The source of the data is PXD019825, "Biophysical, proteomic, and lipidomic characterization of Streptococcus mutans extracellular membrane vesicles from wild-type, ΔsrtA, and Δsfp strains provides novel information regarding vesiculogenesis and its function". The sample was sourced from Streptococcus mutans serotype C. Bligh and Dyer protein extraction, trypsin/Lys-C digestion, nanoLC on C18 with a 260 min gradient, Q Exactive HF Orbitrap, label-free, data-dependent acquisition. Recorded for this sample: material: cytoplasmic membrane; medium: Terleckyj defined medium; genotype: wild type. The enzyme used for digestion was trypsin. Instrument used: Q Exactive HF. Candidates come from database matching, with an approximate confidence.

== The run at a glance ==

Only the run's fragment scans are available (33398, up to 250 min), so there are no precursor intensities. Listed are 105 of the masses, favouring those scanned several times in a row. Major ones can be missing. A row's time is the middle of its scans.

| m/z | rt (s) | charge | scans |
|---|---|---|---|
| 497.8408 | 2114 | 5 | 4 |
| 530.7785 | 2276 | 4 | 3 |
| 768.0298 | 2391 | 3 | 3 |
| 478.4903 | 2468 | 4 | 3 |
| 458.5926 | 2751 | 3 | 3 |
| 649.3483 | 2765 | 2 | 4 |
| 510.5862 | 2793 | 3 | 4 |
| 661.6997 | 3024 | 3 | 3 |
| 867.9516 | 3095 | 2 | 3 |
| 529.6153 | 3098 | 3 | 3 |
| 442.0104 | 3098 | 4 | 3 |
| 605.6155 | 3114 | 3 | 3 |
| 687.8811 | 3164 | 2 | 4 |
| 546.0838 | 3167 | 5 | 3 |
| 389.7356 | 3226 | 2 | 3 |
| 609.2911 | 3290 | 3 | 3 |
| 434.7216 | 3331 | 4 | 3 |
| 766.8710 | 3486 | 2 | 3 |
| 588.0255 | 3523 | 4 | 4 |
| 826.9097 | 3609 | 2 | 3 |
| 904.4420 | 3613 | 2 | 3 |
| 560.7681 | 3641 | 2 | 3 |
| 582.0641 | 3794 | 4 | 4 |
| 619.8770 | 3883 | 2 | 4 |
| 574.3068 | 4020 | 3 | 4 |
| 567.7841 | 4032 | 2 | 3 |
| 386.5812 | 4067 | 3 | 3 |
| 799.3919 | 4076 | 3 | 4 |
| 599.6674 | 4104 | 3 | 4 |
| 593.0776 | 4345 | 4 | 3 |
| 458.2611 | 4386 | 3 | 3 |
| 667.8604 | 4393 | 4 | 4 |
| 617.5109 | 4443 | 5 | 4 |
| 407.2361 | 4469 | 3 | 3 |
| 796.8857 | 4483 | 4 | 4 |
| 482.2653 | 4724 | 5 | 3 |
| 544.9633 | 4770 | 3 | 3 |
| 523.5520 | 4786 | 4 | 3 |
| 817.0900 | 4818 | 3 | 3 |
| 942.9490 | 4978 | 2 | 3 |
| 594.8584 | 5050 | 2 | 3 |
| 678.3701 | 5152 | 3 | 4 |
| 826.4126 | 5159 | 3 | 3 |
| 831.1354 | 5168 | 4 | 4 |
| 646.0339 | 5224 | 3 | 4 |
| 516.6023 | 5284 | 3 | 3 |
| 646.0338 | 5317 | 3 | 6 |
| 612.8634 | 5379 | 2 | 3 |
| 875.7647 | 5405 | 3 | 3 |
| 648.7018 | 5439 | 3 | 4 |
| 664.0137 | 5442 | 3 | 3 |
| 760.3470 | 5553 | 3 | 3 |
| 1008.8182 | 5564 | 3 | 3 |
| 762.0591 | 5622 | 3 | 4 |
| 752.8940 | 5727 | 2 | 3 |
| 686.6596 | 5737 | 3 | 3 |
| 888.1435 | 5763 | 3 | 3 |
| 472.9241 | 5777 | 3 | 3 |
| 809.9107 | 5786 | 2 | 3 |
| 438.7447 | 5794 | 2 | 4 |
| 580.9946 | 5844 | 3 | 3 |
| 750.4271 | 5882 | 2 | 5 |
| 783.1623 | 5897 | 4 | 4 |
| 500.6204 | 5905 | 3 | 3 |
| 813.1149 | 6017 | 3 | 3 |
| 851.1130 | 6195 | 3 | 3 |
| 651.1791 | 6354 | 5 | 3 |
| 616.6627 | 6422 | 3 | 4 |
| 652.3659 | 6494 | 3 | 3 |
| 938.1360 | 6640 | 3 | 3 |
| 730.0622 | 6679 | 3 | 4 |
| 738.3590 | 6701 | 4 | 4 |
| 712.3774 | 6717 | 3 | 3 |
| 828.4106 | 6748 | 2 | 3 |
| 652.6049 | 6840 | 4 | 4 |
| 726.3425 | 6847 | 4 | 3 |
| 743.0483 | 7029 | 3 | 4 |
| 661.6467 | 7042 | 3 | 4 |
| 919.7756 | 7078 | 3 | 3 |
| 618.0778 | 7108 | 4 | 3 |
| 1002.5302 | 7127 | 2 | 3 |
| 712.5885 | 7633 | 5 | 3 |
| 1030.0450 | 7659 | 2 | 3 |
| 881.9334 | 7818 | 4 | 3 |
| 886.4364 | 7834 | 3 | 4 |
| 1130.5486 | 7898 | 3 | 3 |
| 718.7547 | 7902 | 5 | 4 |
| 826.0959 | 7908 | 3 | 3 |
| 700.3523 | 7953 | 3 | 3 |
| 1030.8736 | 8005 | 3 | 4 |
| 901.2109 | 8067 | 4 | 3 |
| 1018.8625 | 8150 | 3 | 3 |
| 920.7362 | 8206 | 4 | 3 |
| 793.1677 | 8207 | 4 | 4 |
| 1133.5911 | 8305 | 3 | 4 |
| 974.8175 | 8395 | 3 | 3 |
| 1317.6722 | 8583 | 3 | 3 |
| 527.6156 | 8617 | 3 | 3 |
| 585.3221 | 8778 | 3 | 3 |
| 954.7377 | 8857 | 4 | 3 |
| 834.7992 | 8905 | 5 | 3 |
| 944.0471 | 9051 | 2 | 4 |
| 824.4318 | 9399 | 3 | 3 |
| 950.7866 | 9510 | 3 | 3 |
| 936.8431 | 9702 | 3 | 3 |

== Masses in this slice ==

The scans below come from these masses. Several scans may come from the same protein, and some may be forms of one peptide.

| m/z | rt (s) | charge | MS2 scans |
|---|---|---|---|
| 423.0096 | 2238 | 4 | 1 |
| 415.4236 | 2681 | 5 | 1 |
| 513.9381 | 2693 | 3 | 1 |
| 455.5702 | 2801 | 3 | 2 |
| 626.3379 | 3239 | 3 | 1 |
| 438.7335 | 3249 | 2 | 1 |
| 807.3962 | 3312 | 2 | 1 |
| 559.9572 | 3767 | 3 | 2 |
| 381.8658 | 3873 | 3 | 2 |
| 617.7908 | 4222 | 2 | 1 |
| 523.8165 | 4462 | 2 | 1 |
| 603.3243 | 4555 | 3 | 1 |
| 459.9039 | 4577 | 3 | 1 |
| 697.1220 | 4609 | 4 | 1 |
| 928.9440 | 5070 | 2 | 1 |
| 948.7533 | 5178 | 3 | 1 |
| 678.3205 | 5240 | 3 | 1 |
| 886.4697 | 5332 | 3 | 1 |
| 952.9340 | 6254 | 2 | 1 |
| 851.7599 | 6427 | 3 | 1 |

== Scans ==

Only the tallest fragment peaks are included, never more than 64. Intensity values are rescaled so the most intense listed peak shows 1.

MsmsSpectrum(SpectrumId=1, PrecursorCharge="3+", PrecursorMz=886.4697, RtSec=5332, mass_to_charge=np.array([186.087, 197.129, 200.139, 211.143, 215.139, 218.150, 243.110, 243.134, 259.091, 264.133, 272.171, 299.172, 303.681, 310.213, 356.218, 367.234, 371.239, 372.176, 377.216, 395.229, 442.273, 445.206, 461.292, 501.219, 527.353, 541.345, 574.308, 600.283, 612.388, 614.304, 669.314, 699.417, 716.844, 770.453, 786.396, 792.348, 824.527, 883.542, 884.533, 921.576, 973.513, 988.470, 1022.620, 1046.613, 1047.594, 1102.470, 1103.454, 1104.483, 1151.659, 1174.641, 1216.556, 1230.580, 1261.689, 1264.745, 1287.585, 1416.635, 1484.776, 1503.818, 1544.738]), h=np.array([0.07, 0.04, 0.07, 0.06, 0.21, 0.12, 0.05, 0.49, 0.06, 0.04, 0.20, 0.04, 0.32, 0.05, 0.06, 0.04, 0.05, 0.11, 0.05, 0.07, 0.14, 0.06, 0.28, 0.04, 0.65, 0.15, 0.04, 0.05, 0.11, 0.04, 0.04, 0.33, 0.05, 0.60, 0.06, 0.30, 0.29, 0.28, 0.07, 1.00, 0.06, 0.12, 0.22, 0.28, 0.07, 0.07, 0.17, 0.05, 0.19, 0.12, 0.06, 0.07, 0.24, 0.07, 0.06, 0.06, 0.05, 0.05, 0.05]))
Matched peaks:
m/z 218.15: y2
m/z 527.35: y5
m/z 824.53: y8
m/z 921.58: y9
m/z 461.29: y9^2
m/z 1022.62: y10
m/z 1151.66: y11
m/z 1264.75: y12
m/z 792.35: b7
m/z 445.21: b8^2
m/z 988.47: b9
m/z 1230.58: b12
m/z 200.14: y2-H2O
m/z 243.11: int GQG
m/z 310.21: int PLV
m/z 377.22: int TFK
m/z 395.23: int PPSI
Assignment: ATFKDDNPVGQGYLETPPSIPLVAK, probable

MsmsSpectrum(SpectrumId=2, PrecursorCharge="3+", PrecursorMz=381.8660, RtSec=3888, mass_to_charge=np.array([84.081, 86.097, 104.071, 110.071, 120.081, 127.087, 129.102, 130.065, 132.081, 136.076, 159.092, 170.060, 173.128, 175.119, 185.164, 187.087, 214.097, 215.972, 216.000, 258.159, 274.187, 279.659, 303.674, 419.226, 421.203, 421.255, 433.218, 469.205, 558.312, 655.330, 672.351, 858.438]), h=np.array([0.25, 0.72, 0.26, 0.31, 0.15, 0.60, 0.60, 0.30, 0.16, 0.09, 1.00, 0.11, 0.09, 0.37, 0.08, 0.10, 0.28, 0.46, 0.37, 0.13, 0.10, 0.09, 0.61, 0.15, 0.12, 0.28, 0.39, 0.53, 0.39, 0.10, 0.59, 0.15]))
Matched peaks:
m/z 175.12: y1
m/z 274.19: y2
m/z 421.26: y3
m/z 558.31: y4
m/z 279.66: y4^2
m/z 672.35: y5
m/z 858.44: y6
m/z 655.33: y5-NH3
m/z 421.20: y6-NH3^2
m/z 258.16: a2
m/z 110.07: immonium H
m/z 120.08: immonium F
m/z 159.09: immonium W
Assignment: VWWNHFVR, secure

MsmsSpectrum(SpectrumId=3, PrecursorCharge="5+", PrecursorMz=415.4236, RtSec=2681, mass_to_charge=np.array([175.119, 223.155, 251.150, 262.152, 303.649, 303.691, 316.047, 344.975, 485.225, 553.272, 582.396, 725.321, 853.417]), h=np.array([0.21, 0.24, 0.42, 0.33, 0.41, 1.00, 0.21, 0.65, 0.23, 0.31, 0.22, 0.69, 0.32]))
Matched peaks:
m/z 175.12: y1
m/z 262.15: y2
m/z 553.27: y4
m/z 725.32: y6
m/z 853.42: y7
Assignment: VAMIHLDQALKKGDYQSR, probable

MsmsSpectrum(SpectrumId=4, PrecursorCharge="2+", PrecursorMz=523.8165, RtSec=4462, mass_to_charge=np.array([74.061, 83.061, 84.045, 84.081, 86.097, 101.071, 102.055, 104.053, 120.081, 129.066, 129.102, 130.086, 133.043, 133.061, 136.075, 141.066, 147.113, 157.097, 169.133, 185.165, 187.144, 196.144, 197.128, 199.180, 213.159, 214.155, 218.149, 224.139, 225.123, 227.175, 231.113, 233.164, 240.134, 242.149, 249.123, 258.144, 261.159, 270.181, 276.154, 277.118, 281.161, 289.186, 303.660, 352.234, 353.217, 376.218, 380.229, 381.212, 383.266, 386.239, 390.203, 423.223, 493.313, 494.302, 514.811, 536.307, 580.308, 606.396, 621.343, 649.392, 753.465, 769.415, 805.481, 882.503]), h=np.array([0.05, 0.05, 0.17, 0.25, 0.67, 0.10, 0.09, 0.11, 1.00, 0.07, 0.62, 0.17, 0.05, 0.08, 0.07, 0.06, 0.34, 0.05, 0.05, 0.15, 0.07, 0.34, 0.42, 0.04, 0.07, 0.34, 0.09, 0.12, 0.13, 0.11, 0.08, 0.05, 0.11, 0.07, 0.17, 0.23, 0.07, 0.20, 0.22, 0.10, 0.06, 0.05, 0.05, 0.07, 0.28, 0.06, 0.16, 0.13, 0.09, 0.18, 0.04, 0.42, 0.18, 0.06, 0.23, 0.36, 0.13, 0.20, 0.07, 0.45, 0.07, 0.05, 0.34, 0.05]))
Matched peaks:
m/z 147.11: y1
m/z 276.15: y2
m/z 423.22: y3
m/z 536.31: y4
m/z 649.39: y5
m/z 805.48: y7
m/z 242.15: b2
m/z 129.10: y1-H2O
m/z 130.09: y1-NH3
m/z 258.14: y2-H2O
m/z 224.14: b2-H2O
m/z 225.12: b2-NH3
m/z 281.16: b3-H2O
m/z 380.23: b4-H2O
m/z 381.21: b4-NH3
m/z 493.31: b5-H2O
m/z 606.40: b6-H2O
m/z 753.47: b7-H2O
m/z 882.50: b8-H2O
m/z 101.07: a1
m/z 214.16: a2
m/z 514.81: prec-H2O^2
m/z 157.10: int GV
m/z 185.17: int VI-CO
m/z 199.18: int IL-CO
m/z 213.16: int VI
m/z 227.18: int IL
m/z 233.16: int LF-CO
m/z 249.12: int FE-CO
m/z 261.16: int LF
m/z 270.18: int LGV
m/z 277.12: int FE
m/z 383.27: int LGVI
m/z 390.20: int LFE
m/z 84.05: immonium E-H2O
m/z 84.08: immonium K-NH3
m/z 86.10: immonium L/I
m/z 102.06: immonium E
m/z 120.08: immonium F
Assignment: QLGVILFEK, secure

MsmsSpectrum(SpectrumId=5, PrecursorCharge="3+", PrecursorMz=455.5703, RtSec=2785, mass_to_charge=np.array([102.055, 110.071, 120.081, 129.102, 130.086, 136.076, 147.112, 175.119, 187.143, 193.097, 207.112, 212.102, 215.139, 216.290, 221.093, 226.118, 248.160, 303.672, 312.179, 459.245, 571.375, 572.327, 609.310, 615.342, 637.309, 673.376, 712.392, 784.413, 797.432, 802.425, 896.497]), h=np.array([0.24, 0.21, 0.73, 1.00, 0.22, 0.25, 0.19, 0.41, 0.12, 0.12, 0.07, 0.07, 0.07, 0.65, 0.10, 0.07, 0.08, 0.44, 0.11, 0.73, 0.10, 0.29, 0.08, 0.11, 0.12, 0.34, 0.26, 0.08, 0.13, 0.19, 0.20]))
Matched peaks:
m/z 175.12: y1
m/z 312.18: y2
m/z 459.25: y3
m/z 572.33: y4
m/z 673.38: y5
m/z 802.43: y6
m/z 784.41: y6-H2O
m/z 226.12: b2-H2O
m/z 187.14: int TL-CO
m/z 193.10: int GY-CO
m/z 215.14: int TL
m/z 221.09: int GY
m/z 102.06: immonium E
m/z 110.07: immonium H
m/z 120.08: immonium F
m/z 136.08: immonium Y
Assignment: DKGYVETLFHR, secure

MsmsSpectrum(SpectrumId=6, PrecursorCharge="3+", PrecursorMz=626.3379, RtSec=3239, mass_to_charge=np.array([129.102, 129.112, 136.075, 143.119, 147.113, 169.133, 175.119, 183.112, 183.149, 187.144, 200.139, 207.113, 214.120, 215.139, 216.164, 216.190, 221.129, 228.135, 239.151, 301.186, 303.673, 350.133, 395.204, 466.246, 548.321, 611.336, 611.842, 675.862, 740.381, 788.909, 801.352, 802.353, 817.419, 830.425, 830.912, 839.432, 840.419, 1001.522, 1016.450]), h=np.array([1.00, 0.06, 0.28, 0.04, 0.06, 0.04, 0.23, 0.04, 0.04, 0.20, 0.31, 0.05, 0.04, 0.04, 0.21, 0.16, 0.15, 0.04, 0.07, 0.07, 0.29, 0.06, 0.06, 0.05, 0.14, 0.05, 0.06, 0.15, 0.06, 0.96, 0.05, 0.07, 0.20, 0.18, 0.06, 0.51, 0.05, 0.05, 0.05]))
Matched peaks:
m/z 175.12: y1
m/z 548.32: y4
m/z 611.34: y9^2
m/z 675.86: y10^2
m/z 740.38: y11^2
m/z 788.91: y12^2
m/z 839.43: y13^2
m/z 200.14: b2
m/z 301.19: b3
m/z 830.43: y13-H2O^2
m/z 830.91: y13-NH3^2
m/z 183.11: b2-NH3
m/z 129.11: immonium R
m/z 136.08: immonium Y
m/z 611.84: y9^2 iso1
Assignment: AKTPEEFREQLPYIR, secure

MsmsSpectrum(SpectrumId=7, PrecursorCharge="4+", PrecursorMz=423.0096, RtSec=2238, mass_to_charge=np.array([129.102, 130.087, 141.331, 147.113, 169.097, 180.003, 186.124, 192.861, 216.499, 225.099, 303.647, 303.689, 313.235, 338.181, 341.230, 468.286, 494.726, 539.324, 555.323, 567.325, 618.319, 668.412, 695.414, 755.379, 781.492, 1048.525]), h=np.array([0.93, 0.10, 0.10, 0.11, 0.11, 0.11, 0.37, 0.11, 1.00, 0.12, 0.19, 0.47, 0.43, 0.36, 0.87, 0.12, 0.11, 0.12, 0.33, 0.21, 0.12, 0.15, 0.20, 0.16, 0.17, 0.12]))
Matched peaks:
m/z 147.11: y1
m/z 468.29: y4
m/z 555.32: y5
m/z 668.41: y6
m/z 781.49: y7
m/z 341.23: b3
m/z 567.33: b5
m/z 695.41: b6
m/z 129.10: y1-H2O
m/z 130.09: y1-NH3
m/z 313.24: a3
m/z 338.18: int LSH
Assignment: RAIPEKNVLLSHLAK, secure

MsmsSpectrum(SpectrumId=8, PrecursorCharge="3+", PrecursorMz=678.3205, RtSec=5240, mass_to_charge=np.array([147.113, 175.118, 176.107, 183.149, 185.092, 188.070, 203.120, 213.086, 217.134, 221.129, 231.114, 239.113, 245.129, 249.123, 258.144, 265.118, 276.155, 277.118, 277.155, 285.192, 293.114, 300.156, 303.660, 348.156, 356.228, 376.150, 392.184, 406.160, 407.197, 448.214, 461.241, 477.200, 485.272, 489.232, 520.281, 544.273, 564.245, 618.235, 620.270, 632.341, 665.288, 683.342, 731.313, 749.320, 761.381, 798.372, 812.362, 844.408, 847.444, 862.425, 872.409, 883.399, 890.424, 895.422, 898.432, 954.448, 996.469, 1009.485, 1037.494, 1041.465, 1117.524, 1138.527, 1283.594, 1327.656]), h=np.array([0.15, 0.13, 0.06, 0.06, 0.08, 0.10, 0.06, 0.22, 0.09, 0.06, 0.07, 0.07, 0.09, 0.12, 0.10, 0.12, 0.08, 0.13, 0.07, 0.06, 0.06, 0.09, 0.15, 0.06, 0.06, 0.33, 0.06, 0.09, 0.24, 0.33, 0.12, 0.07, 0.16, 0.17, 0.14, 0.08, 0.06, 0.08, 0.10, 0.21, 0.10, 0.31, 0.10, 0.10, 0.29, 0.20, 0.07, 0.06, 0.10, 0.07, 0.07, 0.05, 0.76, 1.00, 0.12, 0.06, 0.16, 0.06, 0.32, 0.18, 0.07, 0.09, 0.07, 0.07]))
Matched peaks:
m/z 147.11: y1
m/z 276.16: y2
m/z 407.20: y3
m/z 520.28: y4
m/z 683.34: y5
m/z 798.37: y6
m/z 895.42: y7
m/z 448.21: y7^2
m/z 996.47: y8
m/z 285.19: b3
m/z 356.23: b4
m/z 485.27: b5
m/z 632.34: b6
m/z 761.38: b7
m/z 890.42: b8
m/z 1037.49: b9
m/z 258.14: y2-H2O
m/z 872.41: b8-H2O
m/z 862.43: a8
m/z 185.09: int PD-CO
m/z 213.09: int PD
m/z 221.13: int FT-CO
m/z 231.11: int FT-H2O
m/z 249.12: int FT
m/z 277.12: int EF
m/z 277.16: int YL
m/z 300.16: int VAE
m/z 348.16: int AEF
m/z 376.15: int PDY
m/z 392.18: int DYL
m/z 406.16: int EFE
m/z 477.20: int AEFE
m/z 489.23: int PDYL
m/z 620.27: int PDYLM
m/z 749.32: int PDYLME
Assignment: KGVAEFEEFTPDYLMEK, probable
Probable co-eluting peptide: MYAHDILNDPFLNKGTAFTMEER [z=4] - y1 175.12, y4 564.25, b5 618.24, y5 665.29, b6 731.31, y6 812.36, y7 883.40, y9 1041.47

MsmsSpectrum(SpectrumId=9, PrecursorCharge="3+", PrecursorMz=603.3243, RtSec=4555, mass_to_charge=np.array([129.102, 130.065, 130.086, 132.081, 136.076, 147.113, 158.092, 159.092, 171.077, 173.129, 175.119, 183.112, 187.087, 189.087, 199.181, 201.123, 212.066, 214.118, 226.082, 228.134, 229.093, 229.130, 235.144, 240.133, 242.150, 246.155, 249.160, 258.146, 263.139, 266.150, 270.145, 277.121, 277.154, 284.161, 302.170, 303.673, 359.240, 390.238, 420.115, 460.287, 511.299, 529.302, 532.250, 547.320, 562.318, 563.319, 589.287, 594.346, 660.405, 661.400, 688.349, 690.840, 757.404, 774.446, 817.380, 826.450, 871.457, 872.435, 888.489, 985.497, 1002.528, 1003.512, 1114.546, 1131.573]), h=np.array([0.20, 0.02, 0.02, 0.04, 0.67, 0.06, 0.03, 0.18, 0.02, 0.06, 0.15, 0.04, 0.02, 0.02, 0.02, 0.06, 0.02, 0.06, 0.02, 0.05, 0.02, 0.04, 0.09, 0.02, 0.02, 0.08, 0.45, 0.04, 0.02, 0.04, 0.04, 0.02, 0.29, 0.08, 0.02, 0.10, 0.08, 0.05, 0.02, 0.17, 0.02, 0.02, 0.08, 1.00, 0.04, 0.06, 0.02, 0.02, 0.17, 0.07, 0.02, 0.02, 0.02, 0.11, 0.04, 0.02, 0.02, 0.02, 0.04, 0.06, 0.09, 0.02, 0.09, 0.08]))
Matched peaks:
m/z 175.12: y1
m/z 246.16: y2
m/z 359.24: y3
m/z 460.29: y4
m/z 547.32: y5
m/z 660.41: y6
m/z 774.45: y7
m/z 888.49: y8
m/z 1002.53: y9
m/z 1131.57: y10
m/z 277.15: b2
m/z 390.24: b3
m/z 158.09: y1-NH3
m/z 229.13: y2-NH3
m/z 871.46: y8-NH3
m/z 985.50: y9-NH3
m/z 1114.55: y10-NH3
m/z 757.40: y14-H2O^2
m/z 249.16: a2
m/z 171.08: int ST-H2O
m/z 173.13: int LS-CO
m/z 183.11: int LS-H2O
m/z 189.09: int ST
m/z 201.12: int LS
m/z 228.13: int NI
m/z 229.09: int NN
m/z 284.16: int LST-H2O
m/z 302.17: int LST
m/z 136.08: immonium Y
Assignment: YLLSTVENNNISTIAR, secure

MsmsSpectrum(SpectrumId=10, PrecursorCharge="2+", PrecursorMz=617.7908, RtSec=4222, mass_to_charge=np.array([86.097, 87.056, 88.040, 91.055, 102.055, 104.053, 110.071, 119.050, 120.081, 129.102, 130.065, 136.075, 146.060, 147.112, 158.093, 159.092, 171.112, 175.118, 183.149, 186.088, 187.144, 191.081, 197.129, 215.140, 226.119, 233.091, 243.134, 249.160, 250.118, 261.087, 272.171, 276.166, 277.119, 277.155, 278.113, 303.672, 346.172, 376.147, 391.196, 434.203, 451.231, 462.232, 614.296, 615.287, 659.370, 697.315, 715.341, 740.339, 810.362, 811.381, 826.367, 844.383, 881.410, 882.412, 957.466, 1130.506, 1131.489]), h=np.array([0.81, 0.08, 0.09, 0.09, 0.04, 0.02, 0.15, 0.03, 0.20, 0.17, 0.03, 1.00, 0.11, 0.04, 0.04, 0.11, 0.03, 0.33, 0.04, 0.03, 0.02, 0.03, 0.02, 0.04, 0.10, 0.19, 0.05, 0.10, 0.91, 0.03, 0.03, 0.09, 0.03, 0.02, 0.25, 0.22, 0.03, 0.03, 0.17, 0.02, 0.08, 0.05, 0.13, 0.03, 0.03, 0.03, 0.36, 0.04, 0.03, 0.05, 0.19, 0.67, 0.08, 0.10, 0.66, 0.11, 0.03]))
Matched peaks:
m/z 175.12: y1
m/z 451.23: y3
m/z 614.30: y4
m/z 715.34: y5
m/z 844.38: y6
m/z 957.47: y7
m/z 278.11: b2
m/z 391.20: b3
m/z 158.09: y1-NH3
m/z 434.20: y3-NH3
m/z 826.37: y6-H2O
m/z 261.09: b2-NH3
m/z 87.06: a1
m/z 250.12: a2
m/z 215.14: int IE-CO
m/z 243.13: int IE
m/z 249.16: int YI-CO
m/z 277.12: int FE
m/z 277.16: int YI
m/z 86.10: immonium L/I
m/z 102.06: immonium E
m/z 120.08: immonium F
m/z 136.08: immonium Y
Assignment: NYIETYFER, secure

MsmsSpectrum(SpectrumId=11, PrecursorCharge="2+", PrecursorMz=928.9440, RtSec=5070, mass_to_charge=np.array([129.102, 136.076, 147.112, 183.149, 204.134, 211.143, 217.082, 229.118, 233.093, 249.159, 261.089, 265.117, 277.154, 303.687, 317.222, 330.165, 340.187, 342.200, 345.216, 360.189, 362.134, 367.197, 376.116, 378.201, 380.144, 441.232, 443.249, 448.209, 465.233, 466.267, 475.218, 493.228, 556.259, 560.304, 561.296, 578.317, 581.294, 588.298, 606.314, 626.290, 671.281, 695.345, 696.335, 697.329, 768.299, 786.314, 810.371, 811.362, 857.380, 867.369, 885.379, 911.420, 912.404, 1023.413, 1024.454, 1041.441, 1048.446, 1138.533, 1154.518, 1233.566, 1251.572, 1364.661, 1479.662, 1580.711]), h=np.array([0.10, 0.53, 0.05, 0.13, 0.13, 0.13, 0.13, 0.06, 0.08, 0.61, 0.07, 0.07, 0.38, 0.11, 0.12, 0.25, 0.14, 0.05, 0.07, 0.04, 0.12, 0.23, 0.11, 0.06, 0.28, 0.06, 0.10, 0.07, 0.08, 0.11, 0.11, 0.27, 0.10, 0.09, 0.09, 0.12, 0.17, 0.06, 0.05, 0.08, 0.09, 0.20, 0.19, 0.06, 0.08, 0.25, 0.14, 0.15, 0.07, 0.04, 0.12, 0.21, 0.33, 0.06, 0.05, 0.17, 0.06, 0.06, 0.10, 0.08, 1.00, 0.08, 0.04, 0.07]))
Matched peaks:
m/z 147.11: y1
m/z 204.13: y2
m/z 367.20: y3
m/z 466.27: y4
m/z 581.29: y5
m/z 912.40: y8
m/z 1041.44: y9
m/z 1154.52: y10
m/z 1251.57: y11
m/z 626.29: y11^2
m/z 1364.66: y12
m/z 1479.66: y13
m/z 1580.71: y14
m/z 277.15: b2
m/z 378.20: b3
m/z 493.23: b4
m/z 606.31: b5
m/z 129.10: y1-H2O
m/z 1023.41: y9-H2O
m/z 1233.57: y11-H2O
m/z 360.19: b3-H2O
m/z 475.22: b4-H2O
m/z 588.30: b5-H2O
m/z 249.16: a2
m/z 465.23: a4
m/z 578.32: a5
m/z 183.15: int LP-CO
m/z 211.14: int LP
m/z 217.08: int TD
m/z 229.12: int DL
m/z 265.12: int YT
m/z 330.17: int TDL
m/z 340.19: int PLE
m/z 362.13: int YTD-H2O
m/z 380.14: int YTD
m/z 441.23: int PLET
m/z 556.26: int PLETD
m/z 136.08: immonium Y
Assignment: LYTDLPLETDDDVYGK, secure

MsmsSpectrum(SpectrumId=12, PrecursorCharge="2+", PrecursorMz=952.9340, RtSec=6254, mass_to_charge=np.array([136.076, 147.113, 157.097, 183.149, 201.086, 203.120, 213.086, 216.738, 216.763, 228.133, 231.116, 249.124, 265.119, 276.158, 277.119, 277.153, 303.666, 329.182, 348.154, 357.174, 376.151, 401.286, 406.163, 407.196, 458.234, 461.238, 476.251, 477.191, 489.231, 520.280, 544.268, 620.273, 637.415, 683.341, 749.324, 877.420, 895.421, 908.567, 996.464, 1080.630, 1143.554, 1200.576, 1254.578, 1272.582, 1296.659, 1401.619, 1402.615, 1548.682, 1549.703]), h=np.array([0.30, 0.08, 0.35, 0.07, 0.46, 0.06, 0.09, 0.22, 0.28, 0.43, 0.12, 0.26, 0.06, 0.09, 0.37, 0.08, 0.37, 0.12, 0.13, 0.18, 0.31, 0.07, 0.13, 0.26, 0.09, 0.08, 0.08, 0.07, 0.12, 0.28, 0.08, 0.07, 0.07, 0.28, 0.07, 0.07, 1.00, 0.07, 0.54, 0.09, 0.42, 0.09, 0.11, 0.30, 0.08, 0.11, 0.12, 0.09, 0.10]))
Compared with scan 8, the neutral mass is about 128.09 Da lighter. Shared peaks include that scan's y1, y2, y3, y4, y5, y7 and y8.
Matched peaks:
m/z 147.11: y1
m/z 276.16: y2
m/z 407.20: y3
m/z 520.28: y4
m/z 683.34: y5
m/z 895.42: y7
m/z 996.46: y8
m/z 1143.55: y9
m/z 1272.58: y10
m/z 1401.62: y11
m/z 1548.68: y12
m/z 157.10: b2
m/z 228.13: b3
m/z 357.17: b4
m/z 877.42: y7-H2O
m/z 1254.58: y10-H2O
m/z 329.18: a4
m/z 201.09: int AE
m/z 213.09: int PD
m/z 249.12: int FT
m/z 277.12: int EF
m/z 277.15: int YL
m/z 348.15: int AEF
m/z 376.15: int PDY
m/z 406.16: int EFE
m/z 489.23: int PDYL
m/z 620.27: int PDYLM
m/z 136.08: immonium Y
m/z 1402.62: y11 iso1
Assignment: GVAEFEEFTPDYLMEK, secure

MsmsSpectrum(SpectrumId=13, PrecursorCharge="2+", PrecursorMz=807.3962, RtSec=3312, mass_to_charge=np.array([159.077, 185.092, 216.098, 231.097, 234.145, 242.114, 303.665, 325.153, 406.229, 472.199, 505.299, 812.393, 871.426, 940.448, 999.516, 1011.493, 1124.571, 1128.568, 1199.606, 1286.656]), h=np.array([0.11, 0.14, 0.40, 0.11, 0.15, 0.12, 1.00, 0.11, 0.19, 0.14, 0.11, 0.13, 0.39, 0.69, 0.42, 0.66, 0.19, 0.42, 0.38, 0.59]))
Matched peaks:
m/z 234.15: y2
m/z 406.23: y4
m/z 505.30: y5
m/z 812.39: y7
m/z 940.45: y9
m/z 1011.49: y10
m/z 1124.57: y11
m/z 159.08: b2
m/z 242.11: b3-H2O
m/z 472.20: b5-H2O
Assignment: TGTTELAGAC[Carbamidomethyl]FVATSK, secure

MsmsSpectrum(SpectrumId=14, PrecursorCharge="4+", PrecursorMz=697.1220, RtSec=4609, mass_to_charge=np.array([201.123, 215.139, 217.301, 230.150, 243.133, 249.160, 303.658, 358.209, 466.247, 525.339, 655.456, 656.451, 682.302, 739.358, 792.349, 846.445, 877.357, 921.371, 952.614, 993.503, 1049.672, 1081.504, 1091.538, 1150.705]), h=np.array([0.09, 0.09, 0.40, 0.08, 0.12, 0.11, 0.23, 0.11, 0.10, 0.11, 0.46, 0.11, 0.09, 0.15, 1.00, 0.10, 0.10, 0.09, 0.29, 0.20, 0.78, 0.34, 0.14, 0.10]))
Against scan 1, the neutral mass is about 128.07 Da heavier. Recurring here: scan 1's b7. Shifted by that mass, divided by the ion's charge: that scan's y8 to 952.61 (y9 here), y9^2 to 525.34 (y10^2 here), y10 to 1150.71 (y11 here).
Matched peaks:
m/z 655.46: y6
m/z 952.61: y9
m/z 1049.67: y10
m/z 525.34: y10^2
m/z 1150.71: y11
m/z 792.35: b7
m/z 201.12: int SI
m/z 215.14: int LE-CO
m/z 243.13: int LE
Assignment: ATFKDDNPVGQGYLETPPSIPLVAKK, uncertain

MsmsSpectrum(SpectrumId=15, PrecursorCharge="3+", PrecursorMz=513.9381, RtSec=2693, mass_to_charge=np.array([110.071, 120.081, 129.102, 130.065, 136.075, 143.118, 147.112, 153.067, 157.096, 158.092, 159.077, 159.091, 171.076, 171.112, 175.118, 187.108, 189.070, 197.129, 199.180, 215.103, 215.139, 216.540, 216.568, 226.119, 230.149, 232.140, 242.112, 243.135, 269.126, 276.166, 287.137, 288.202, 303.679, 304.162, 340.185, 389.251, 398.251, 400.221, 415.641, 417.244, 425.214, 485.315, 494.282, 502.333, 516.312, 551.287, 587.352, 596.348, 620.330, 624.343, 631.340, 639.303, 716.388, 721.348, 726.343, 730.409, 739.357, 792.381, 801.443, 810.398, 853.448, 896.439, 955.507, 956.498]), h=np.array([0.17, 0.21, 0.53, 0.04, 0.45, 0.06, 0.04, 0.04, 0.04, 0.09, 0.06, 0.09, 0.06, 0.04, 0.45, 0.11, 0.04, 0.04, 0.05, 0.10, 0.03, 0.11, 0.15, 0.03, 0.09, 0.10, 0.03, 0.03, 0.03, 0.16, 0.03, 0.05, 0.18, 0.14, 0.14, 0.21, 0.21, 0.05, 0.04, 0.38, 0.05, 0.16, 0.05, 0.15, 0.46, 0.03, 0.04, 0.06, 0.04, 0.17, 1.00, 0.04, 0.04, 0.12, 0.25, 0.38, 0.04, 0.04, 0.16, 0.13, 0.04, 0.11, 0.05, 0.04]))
Matched peaks:
m/z 175.12: y1
m/z 304.16: y2
m/z 417.24: y3
m/z 516.31: y4
m/z 631.34: y5
m/z 730.41: y6
m/z 801.44: y7
m/z 230.15: b2
m/z 739.36: b7
m/z 810.40: b8
m/z 158.09: y1-NH3
m/z 287.14: y2-NH3
m/z 400.22: y3-NH3
m/z 157.10: b3-H2O^2
m/z 721.35: b7-H2O
m/z 792.38: b8-H2O
m/z 143.12: int AV-CO
m/z 159.08: int TG
m/z 171.11: int AV
m/z 187.11: int VD-CO
m/z 215.10: int VD
m/z 215.14: int LE-CO
m/z 243.14: int LE
m/z 136.08: immonium Y
Assignment: TKTGYSTAVDVLER, secure

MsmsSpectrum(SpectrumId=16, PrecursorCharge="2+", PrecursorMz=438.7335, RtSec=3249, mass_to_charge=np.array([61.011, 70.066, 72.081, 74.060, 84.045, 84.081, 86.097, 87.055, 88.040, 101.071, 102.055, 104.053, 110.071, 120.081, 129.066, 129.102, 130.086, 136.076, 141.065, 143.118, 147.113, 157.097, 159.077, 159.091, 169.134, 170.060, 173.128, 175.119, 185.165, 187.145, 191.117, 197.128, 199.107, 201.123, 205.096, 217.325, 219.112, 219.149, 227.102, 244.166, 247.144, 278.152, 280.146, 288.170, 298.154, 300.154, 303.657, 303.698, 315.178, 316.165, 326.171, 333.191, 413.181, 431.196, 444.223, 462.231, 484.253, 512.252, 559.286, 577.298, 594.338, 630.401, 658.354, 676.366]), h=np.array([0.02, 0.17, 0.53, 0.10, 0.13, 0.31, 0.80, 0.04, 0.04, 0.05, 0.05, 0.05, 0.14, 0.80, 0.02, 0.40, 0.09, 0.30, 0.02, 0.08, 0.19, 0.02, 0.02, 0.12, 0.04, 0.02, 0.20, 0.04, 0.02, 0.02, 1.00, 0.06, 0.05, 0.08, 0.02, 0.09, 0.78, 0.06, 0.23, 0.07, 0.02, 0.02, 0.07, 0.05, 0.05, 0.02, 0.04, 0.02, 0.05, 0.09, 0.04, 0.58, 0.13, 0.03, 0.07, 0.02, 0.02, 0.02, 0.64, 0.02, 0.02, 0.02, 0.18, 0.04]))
Matched peaks:
m/z 147.11: y1
m/z 333.19: y2
m/z 462.23: y3
m/z 559.29: y4
m/z 280.15: y4^2
m/z 658.35: y5
m/z 219.11: b2
m/z 129.10: y1-H2O
m/z 130.09: y1-NH3
m/z 315.18: y2-H2O
m/z 316.17: y2-NH3
m/z 444.22: y3-H2O
m/z 191.12: a2
m/z 169.13: int VP-CO
m/z 197.13: int VP
m/z 199.11: int PE-CO
m/z 219.15: int FV-CO
m/z 227.10: int PE
m/z 247.14: int FV
m/z 326.17: int VPE
m/z 413.18: int PEW
m/z 512.25: int VPEW
m/z 70.07: immonium P
m/z 72.08: immonium V
m/z 84.05: immonium E-H2O
m/z 84.08: immonium K-NH3
m/z 102.06: immonium E
m/z 120.08: immonium F
m/z 159.09: immonium W
Assignment: AFVPEWK, secure

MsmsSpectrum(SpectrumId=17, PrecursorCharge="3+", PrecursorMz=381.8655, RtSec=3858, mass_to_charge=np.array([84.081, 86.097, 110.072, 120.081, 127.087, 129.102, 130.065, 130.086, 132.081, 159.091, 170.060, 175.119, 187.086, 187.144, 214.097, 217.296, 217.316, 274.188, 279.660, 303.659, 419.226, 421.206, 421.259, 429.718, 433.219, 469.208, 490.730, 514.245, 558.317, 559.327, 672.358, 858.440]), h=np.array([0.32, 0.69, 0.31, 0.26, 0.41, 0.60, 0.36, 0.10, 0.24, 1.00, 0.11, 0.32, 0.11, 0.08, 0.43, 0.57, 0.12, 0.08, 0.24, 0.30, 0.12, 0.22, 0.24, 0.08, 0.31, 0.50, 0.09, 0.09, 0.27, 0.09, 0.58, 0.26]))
Same precursor as scan 2. The peaks in common include scan 2's y1, y2, y3, y4, y4^2, y5 and y6.
Matched peaks:
m/z 175.12: y1
m/z 274.19: y2
m/z 421.26: y3
m/z 558.32: y4
m/z 279.66: y4^2
m/z 672.36: y5
m/z 858.44: y6
m/z 429.72: y6^2
m/z 421.21: y6-NH3^2
m/z 514.25: y7-NH3^2
m/z 110.07: immonium H
m/z 120.08: immonium F
m/z 159.09: immonium W
Assignment: VWWNHFVR, secure

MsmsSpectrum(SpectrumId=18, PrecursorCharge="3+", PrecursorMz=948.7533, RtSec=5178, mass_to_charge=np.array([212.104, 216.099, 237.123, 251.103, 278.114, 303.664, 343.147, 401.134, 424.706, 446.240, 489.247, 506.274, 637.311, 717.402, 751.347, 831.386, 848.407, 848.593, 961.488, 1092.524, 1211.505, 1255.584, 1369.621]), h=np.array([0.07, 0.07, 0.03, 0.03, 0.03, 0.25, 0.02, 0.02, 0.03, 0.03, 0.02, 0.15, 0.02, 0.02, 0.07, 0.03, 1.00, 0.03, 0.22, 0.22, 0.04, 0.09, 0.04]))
Matched peaks:
m/z 506.27: y4
m/z 637.31: y5
m/z 751.35: y6
m/z 848.41: y7
m/z 424.71: y7^2
m/z 961.49: y8
m/z 1092.52: y9
m/z 1255.58: y10
m/z 1369.62: y11
m/z 216.10: b2
m/z 1211.51: b11
m/z 489.25: y4-NH3
m/z 831.39: y7-NH3
m/z 401.13: b4-NH3
m/z 212.10: int PN
m/z 278.11: int YN
Assignment: TNSDFSGNKMETYNYMLPNMPYAR, probable

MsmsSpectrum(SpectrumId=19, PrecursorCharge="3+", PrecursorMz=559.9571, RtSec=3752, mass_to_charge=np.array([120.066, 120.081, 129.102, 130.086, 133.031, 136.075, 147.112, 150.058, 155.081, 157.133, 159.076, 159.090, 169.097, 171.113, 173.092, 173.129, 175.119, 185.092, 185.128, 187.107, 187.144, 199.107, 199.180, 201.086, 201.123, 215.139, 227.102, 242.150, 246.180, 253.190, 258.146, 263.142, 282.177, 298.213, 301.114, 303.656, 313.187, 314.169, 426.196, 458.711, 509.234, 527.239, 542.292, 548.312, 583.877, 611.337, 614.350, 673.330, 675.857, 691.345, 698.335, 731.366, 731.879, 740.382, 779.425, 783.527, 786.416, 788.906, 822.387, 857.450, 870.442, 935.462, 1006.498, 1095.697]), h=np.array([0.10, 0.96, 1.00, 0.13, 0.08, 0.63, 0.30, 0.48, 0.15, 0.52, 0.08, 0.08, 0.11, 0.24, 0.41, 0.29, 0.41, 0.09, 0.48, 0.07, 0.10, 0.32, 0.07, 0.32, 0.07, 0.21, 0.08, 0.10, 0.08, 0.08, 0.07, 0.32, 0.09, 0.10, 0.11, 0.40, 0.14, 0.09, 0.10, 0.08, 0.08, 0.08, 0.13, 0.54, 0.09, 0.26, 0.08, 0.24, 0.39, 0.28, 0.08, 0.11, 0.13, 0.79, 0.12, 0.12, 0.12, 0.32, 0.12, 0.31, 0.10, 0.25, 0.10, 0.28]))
Against scan 6, the neutral mass is about 199.14 Da lighter. Shared peaks include scan 6's y1, y4, y9^2, y10^2, y11^2 and y12^2.
Matched peaks:
m/z 175.12: y1
m/z 548.31: y4
m/z 611.34: y9^2
m/z 675.86: y10^2
m/z 740.38: y11^2
m/z 788.91: y12^2
m/z 199.11: b2
m/z 509.23: b8^2
m/z 731.37: y11-H2O^2
m/z 171.11: a2
m/z 120.08: immonium F
m/z 136.08: immonium Y
Assignment: TPEEFREQLPYIR, secure

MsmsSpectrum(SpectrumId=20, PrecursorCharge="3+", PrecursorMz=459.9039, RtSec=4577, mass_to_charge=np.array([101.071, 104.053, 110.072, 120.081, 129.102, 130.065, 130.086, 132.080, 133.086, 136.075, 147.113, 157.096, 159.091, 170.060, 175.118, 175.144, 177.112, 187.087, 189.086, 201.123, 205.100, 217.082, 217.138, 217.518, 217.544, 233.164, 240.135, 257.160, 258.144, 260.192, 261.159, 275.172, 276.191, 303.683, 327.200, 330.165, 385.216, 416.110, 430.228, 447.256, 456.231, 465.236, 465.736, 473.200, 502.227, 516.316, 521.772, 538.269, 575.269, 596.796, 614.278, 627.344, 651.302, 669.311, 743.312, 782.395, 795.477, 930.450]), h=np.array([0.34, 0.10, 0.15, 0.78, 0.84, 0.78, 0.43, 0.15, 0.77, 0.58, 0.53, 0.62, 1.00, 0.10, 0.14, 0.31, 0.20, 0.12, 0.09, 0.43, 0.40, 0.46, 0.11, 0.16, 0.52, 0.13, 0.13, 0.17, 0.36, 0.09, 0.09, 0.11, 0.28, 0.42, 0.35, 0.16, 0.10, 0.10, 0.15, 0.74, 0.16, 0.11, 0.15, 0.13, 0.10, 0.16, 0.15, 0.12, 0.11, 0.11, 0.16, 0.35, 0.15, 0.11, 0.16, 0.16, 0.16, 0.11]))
Matched peaks: nothing assigned
Assignment: unassigned

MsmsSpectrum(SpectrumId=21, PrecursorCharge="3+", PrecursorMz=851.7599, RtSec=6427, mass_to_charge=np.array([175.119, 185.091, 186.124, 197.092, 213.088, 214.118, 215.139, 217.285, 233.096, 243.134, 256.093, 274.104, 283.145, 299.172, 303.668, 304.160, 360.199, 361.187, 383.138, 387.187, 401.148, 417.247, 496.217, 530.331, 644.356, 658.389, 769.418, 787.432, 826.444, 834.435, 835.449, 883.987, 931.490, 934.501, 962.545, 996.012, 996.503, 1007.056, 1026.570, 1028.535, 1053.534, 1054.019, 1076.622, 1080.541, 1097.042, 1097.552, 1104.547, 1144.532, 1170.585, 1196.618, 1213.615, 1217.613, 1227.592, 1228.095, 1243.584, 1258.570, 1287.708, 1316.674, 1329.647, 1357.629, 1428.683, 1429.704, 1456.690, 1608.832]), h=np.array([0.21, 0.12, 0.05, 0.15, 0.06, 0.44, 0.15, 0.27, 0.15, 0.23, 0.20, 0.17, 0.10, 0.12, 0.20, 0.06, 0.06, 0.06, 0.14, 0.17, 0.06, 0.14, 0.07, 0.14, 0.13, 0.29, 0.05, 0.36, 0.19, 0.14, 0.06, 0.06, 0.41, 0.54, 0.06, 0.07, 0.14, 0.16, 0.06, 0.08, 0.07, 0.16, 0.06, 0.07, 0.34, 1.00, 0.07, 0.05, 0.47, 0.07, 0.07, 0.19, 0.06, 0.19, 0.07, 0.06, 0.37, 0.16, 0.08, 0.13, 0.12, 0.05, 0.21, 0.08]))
Matched peaks:
m/z 175.12: y1
m/z 304.16: y2
m/z 417.25: y3
m/z 530.33: y4
m/z 658.39: y5
m/z 787.43: y6
m/z 934.50: y7
m/z 1097.55: y8
m/z 1196.62: y9
m/z 1608.83: y13
m/z 931.49: y15^2
m/z 996.01: y16^2
m/z 1053.53: y17^2
m/z 1097.04: y18^2
m/z 1170.59: y19^2
m/z 1227.59: y20^2
m/z 214.12: b2
m/z 361.19: b3
m/z 1258.57: b11
m/z 1357.63: b12
m/z 1456.69: b13
m/z 769.42: y6-H2O
m/z 1080.54: y8-NH3
m/z 197.09: b2-NH3
m/z 186.12: a2
m/z 1329.65: a12
m/z 215.14: int LE-CO
m/z 243.13: int LE
Assignment: VNFSDEPRPESVVYFEQILER, secure

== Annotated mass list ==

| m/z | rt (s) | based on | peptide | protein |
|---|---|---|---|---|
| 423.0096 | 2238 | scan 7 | RAIPEKNVLLSHLAK | polI |
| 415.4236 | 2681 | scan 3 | VAMIHLDQALKKGDYQSR | polI |
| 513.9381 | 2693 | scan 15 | TKTGYSTAVDVLER | polI |
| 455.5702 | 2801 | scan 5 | DKGYVETLFHR | polI |
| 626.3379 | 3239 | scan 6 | AKTPEEFREQLPYIR | polI |
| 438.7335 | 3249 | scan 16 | AFVPEWK | polI |
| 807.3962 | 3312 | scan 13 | TGTTELAGAC[Carbamidomethyl]FVATSK | dacA |
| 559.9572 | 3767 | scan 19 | TPEEFREQLPYIR | polI |
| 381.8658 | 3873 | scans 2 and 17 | VWWNHFVR | dacA |
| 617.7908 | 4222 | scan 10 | NYIETYFER | polI |
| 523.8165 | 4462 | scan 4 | QLGVILFEK | polI |
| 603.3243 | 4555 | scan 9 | YLLSTVENNNISTIAR | polI |
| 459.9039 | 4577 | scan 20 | unknown | - |
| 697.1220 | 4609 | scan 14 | ATFKDDNPVGQGYLETPPSIPLVAKK (uncertain) | dacA, if the peptide is right |
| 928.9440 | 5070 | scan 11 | LYTDLPLETDDDVYGK | polI |
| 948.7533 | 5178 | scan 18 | TNSDFSGNKMETYNYMLPNMPYAR | dacA |
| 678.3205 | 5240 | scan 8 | KGVAEFEEFTPDYLMEK | polI |
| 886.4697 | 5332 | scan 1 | ATFKDDNPVGQGYLETPPSIPLVAK | dacA |
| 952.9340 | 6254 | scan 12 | GVAEFEEFTPDYLMEK | polI |
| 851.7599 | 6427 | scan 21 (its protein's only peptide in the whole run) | VNFSDEPRPESVVYFEQILER | Uncharacterized protein (Q8DSK9) (rests on one peptide) |

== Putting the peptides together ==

- Scans 1, 2, 13, 17 and 18: 4 peptides of serine-type D-Ala-D-Ala carboxypeptidase (dacA, Q8DW26). These scans cover residues 210-233, 241-256, 366-390 and 401-408 of its 414 residues. Scan 14 may belong here too.
- Scans 3, 4, 5, 6, 7, 8, 9, 10, 11, 12, 15, 16 and 19: 13 peptides of DNA polymerase I (polI, Q8DVZ5). These scans cover residues 84-98, 159-175, 400-431, 435-449, 533-541, 552-565, 640-646, 736-744, 761-771 and 808-825 of its 878 residues.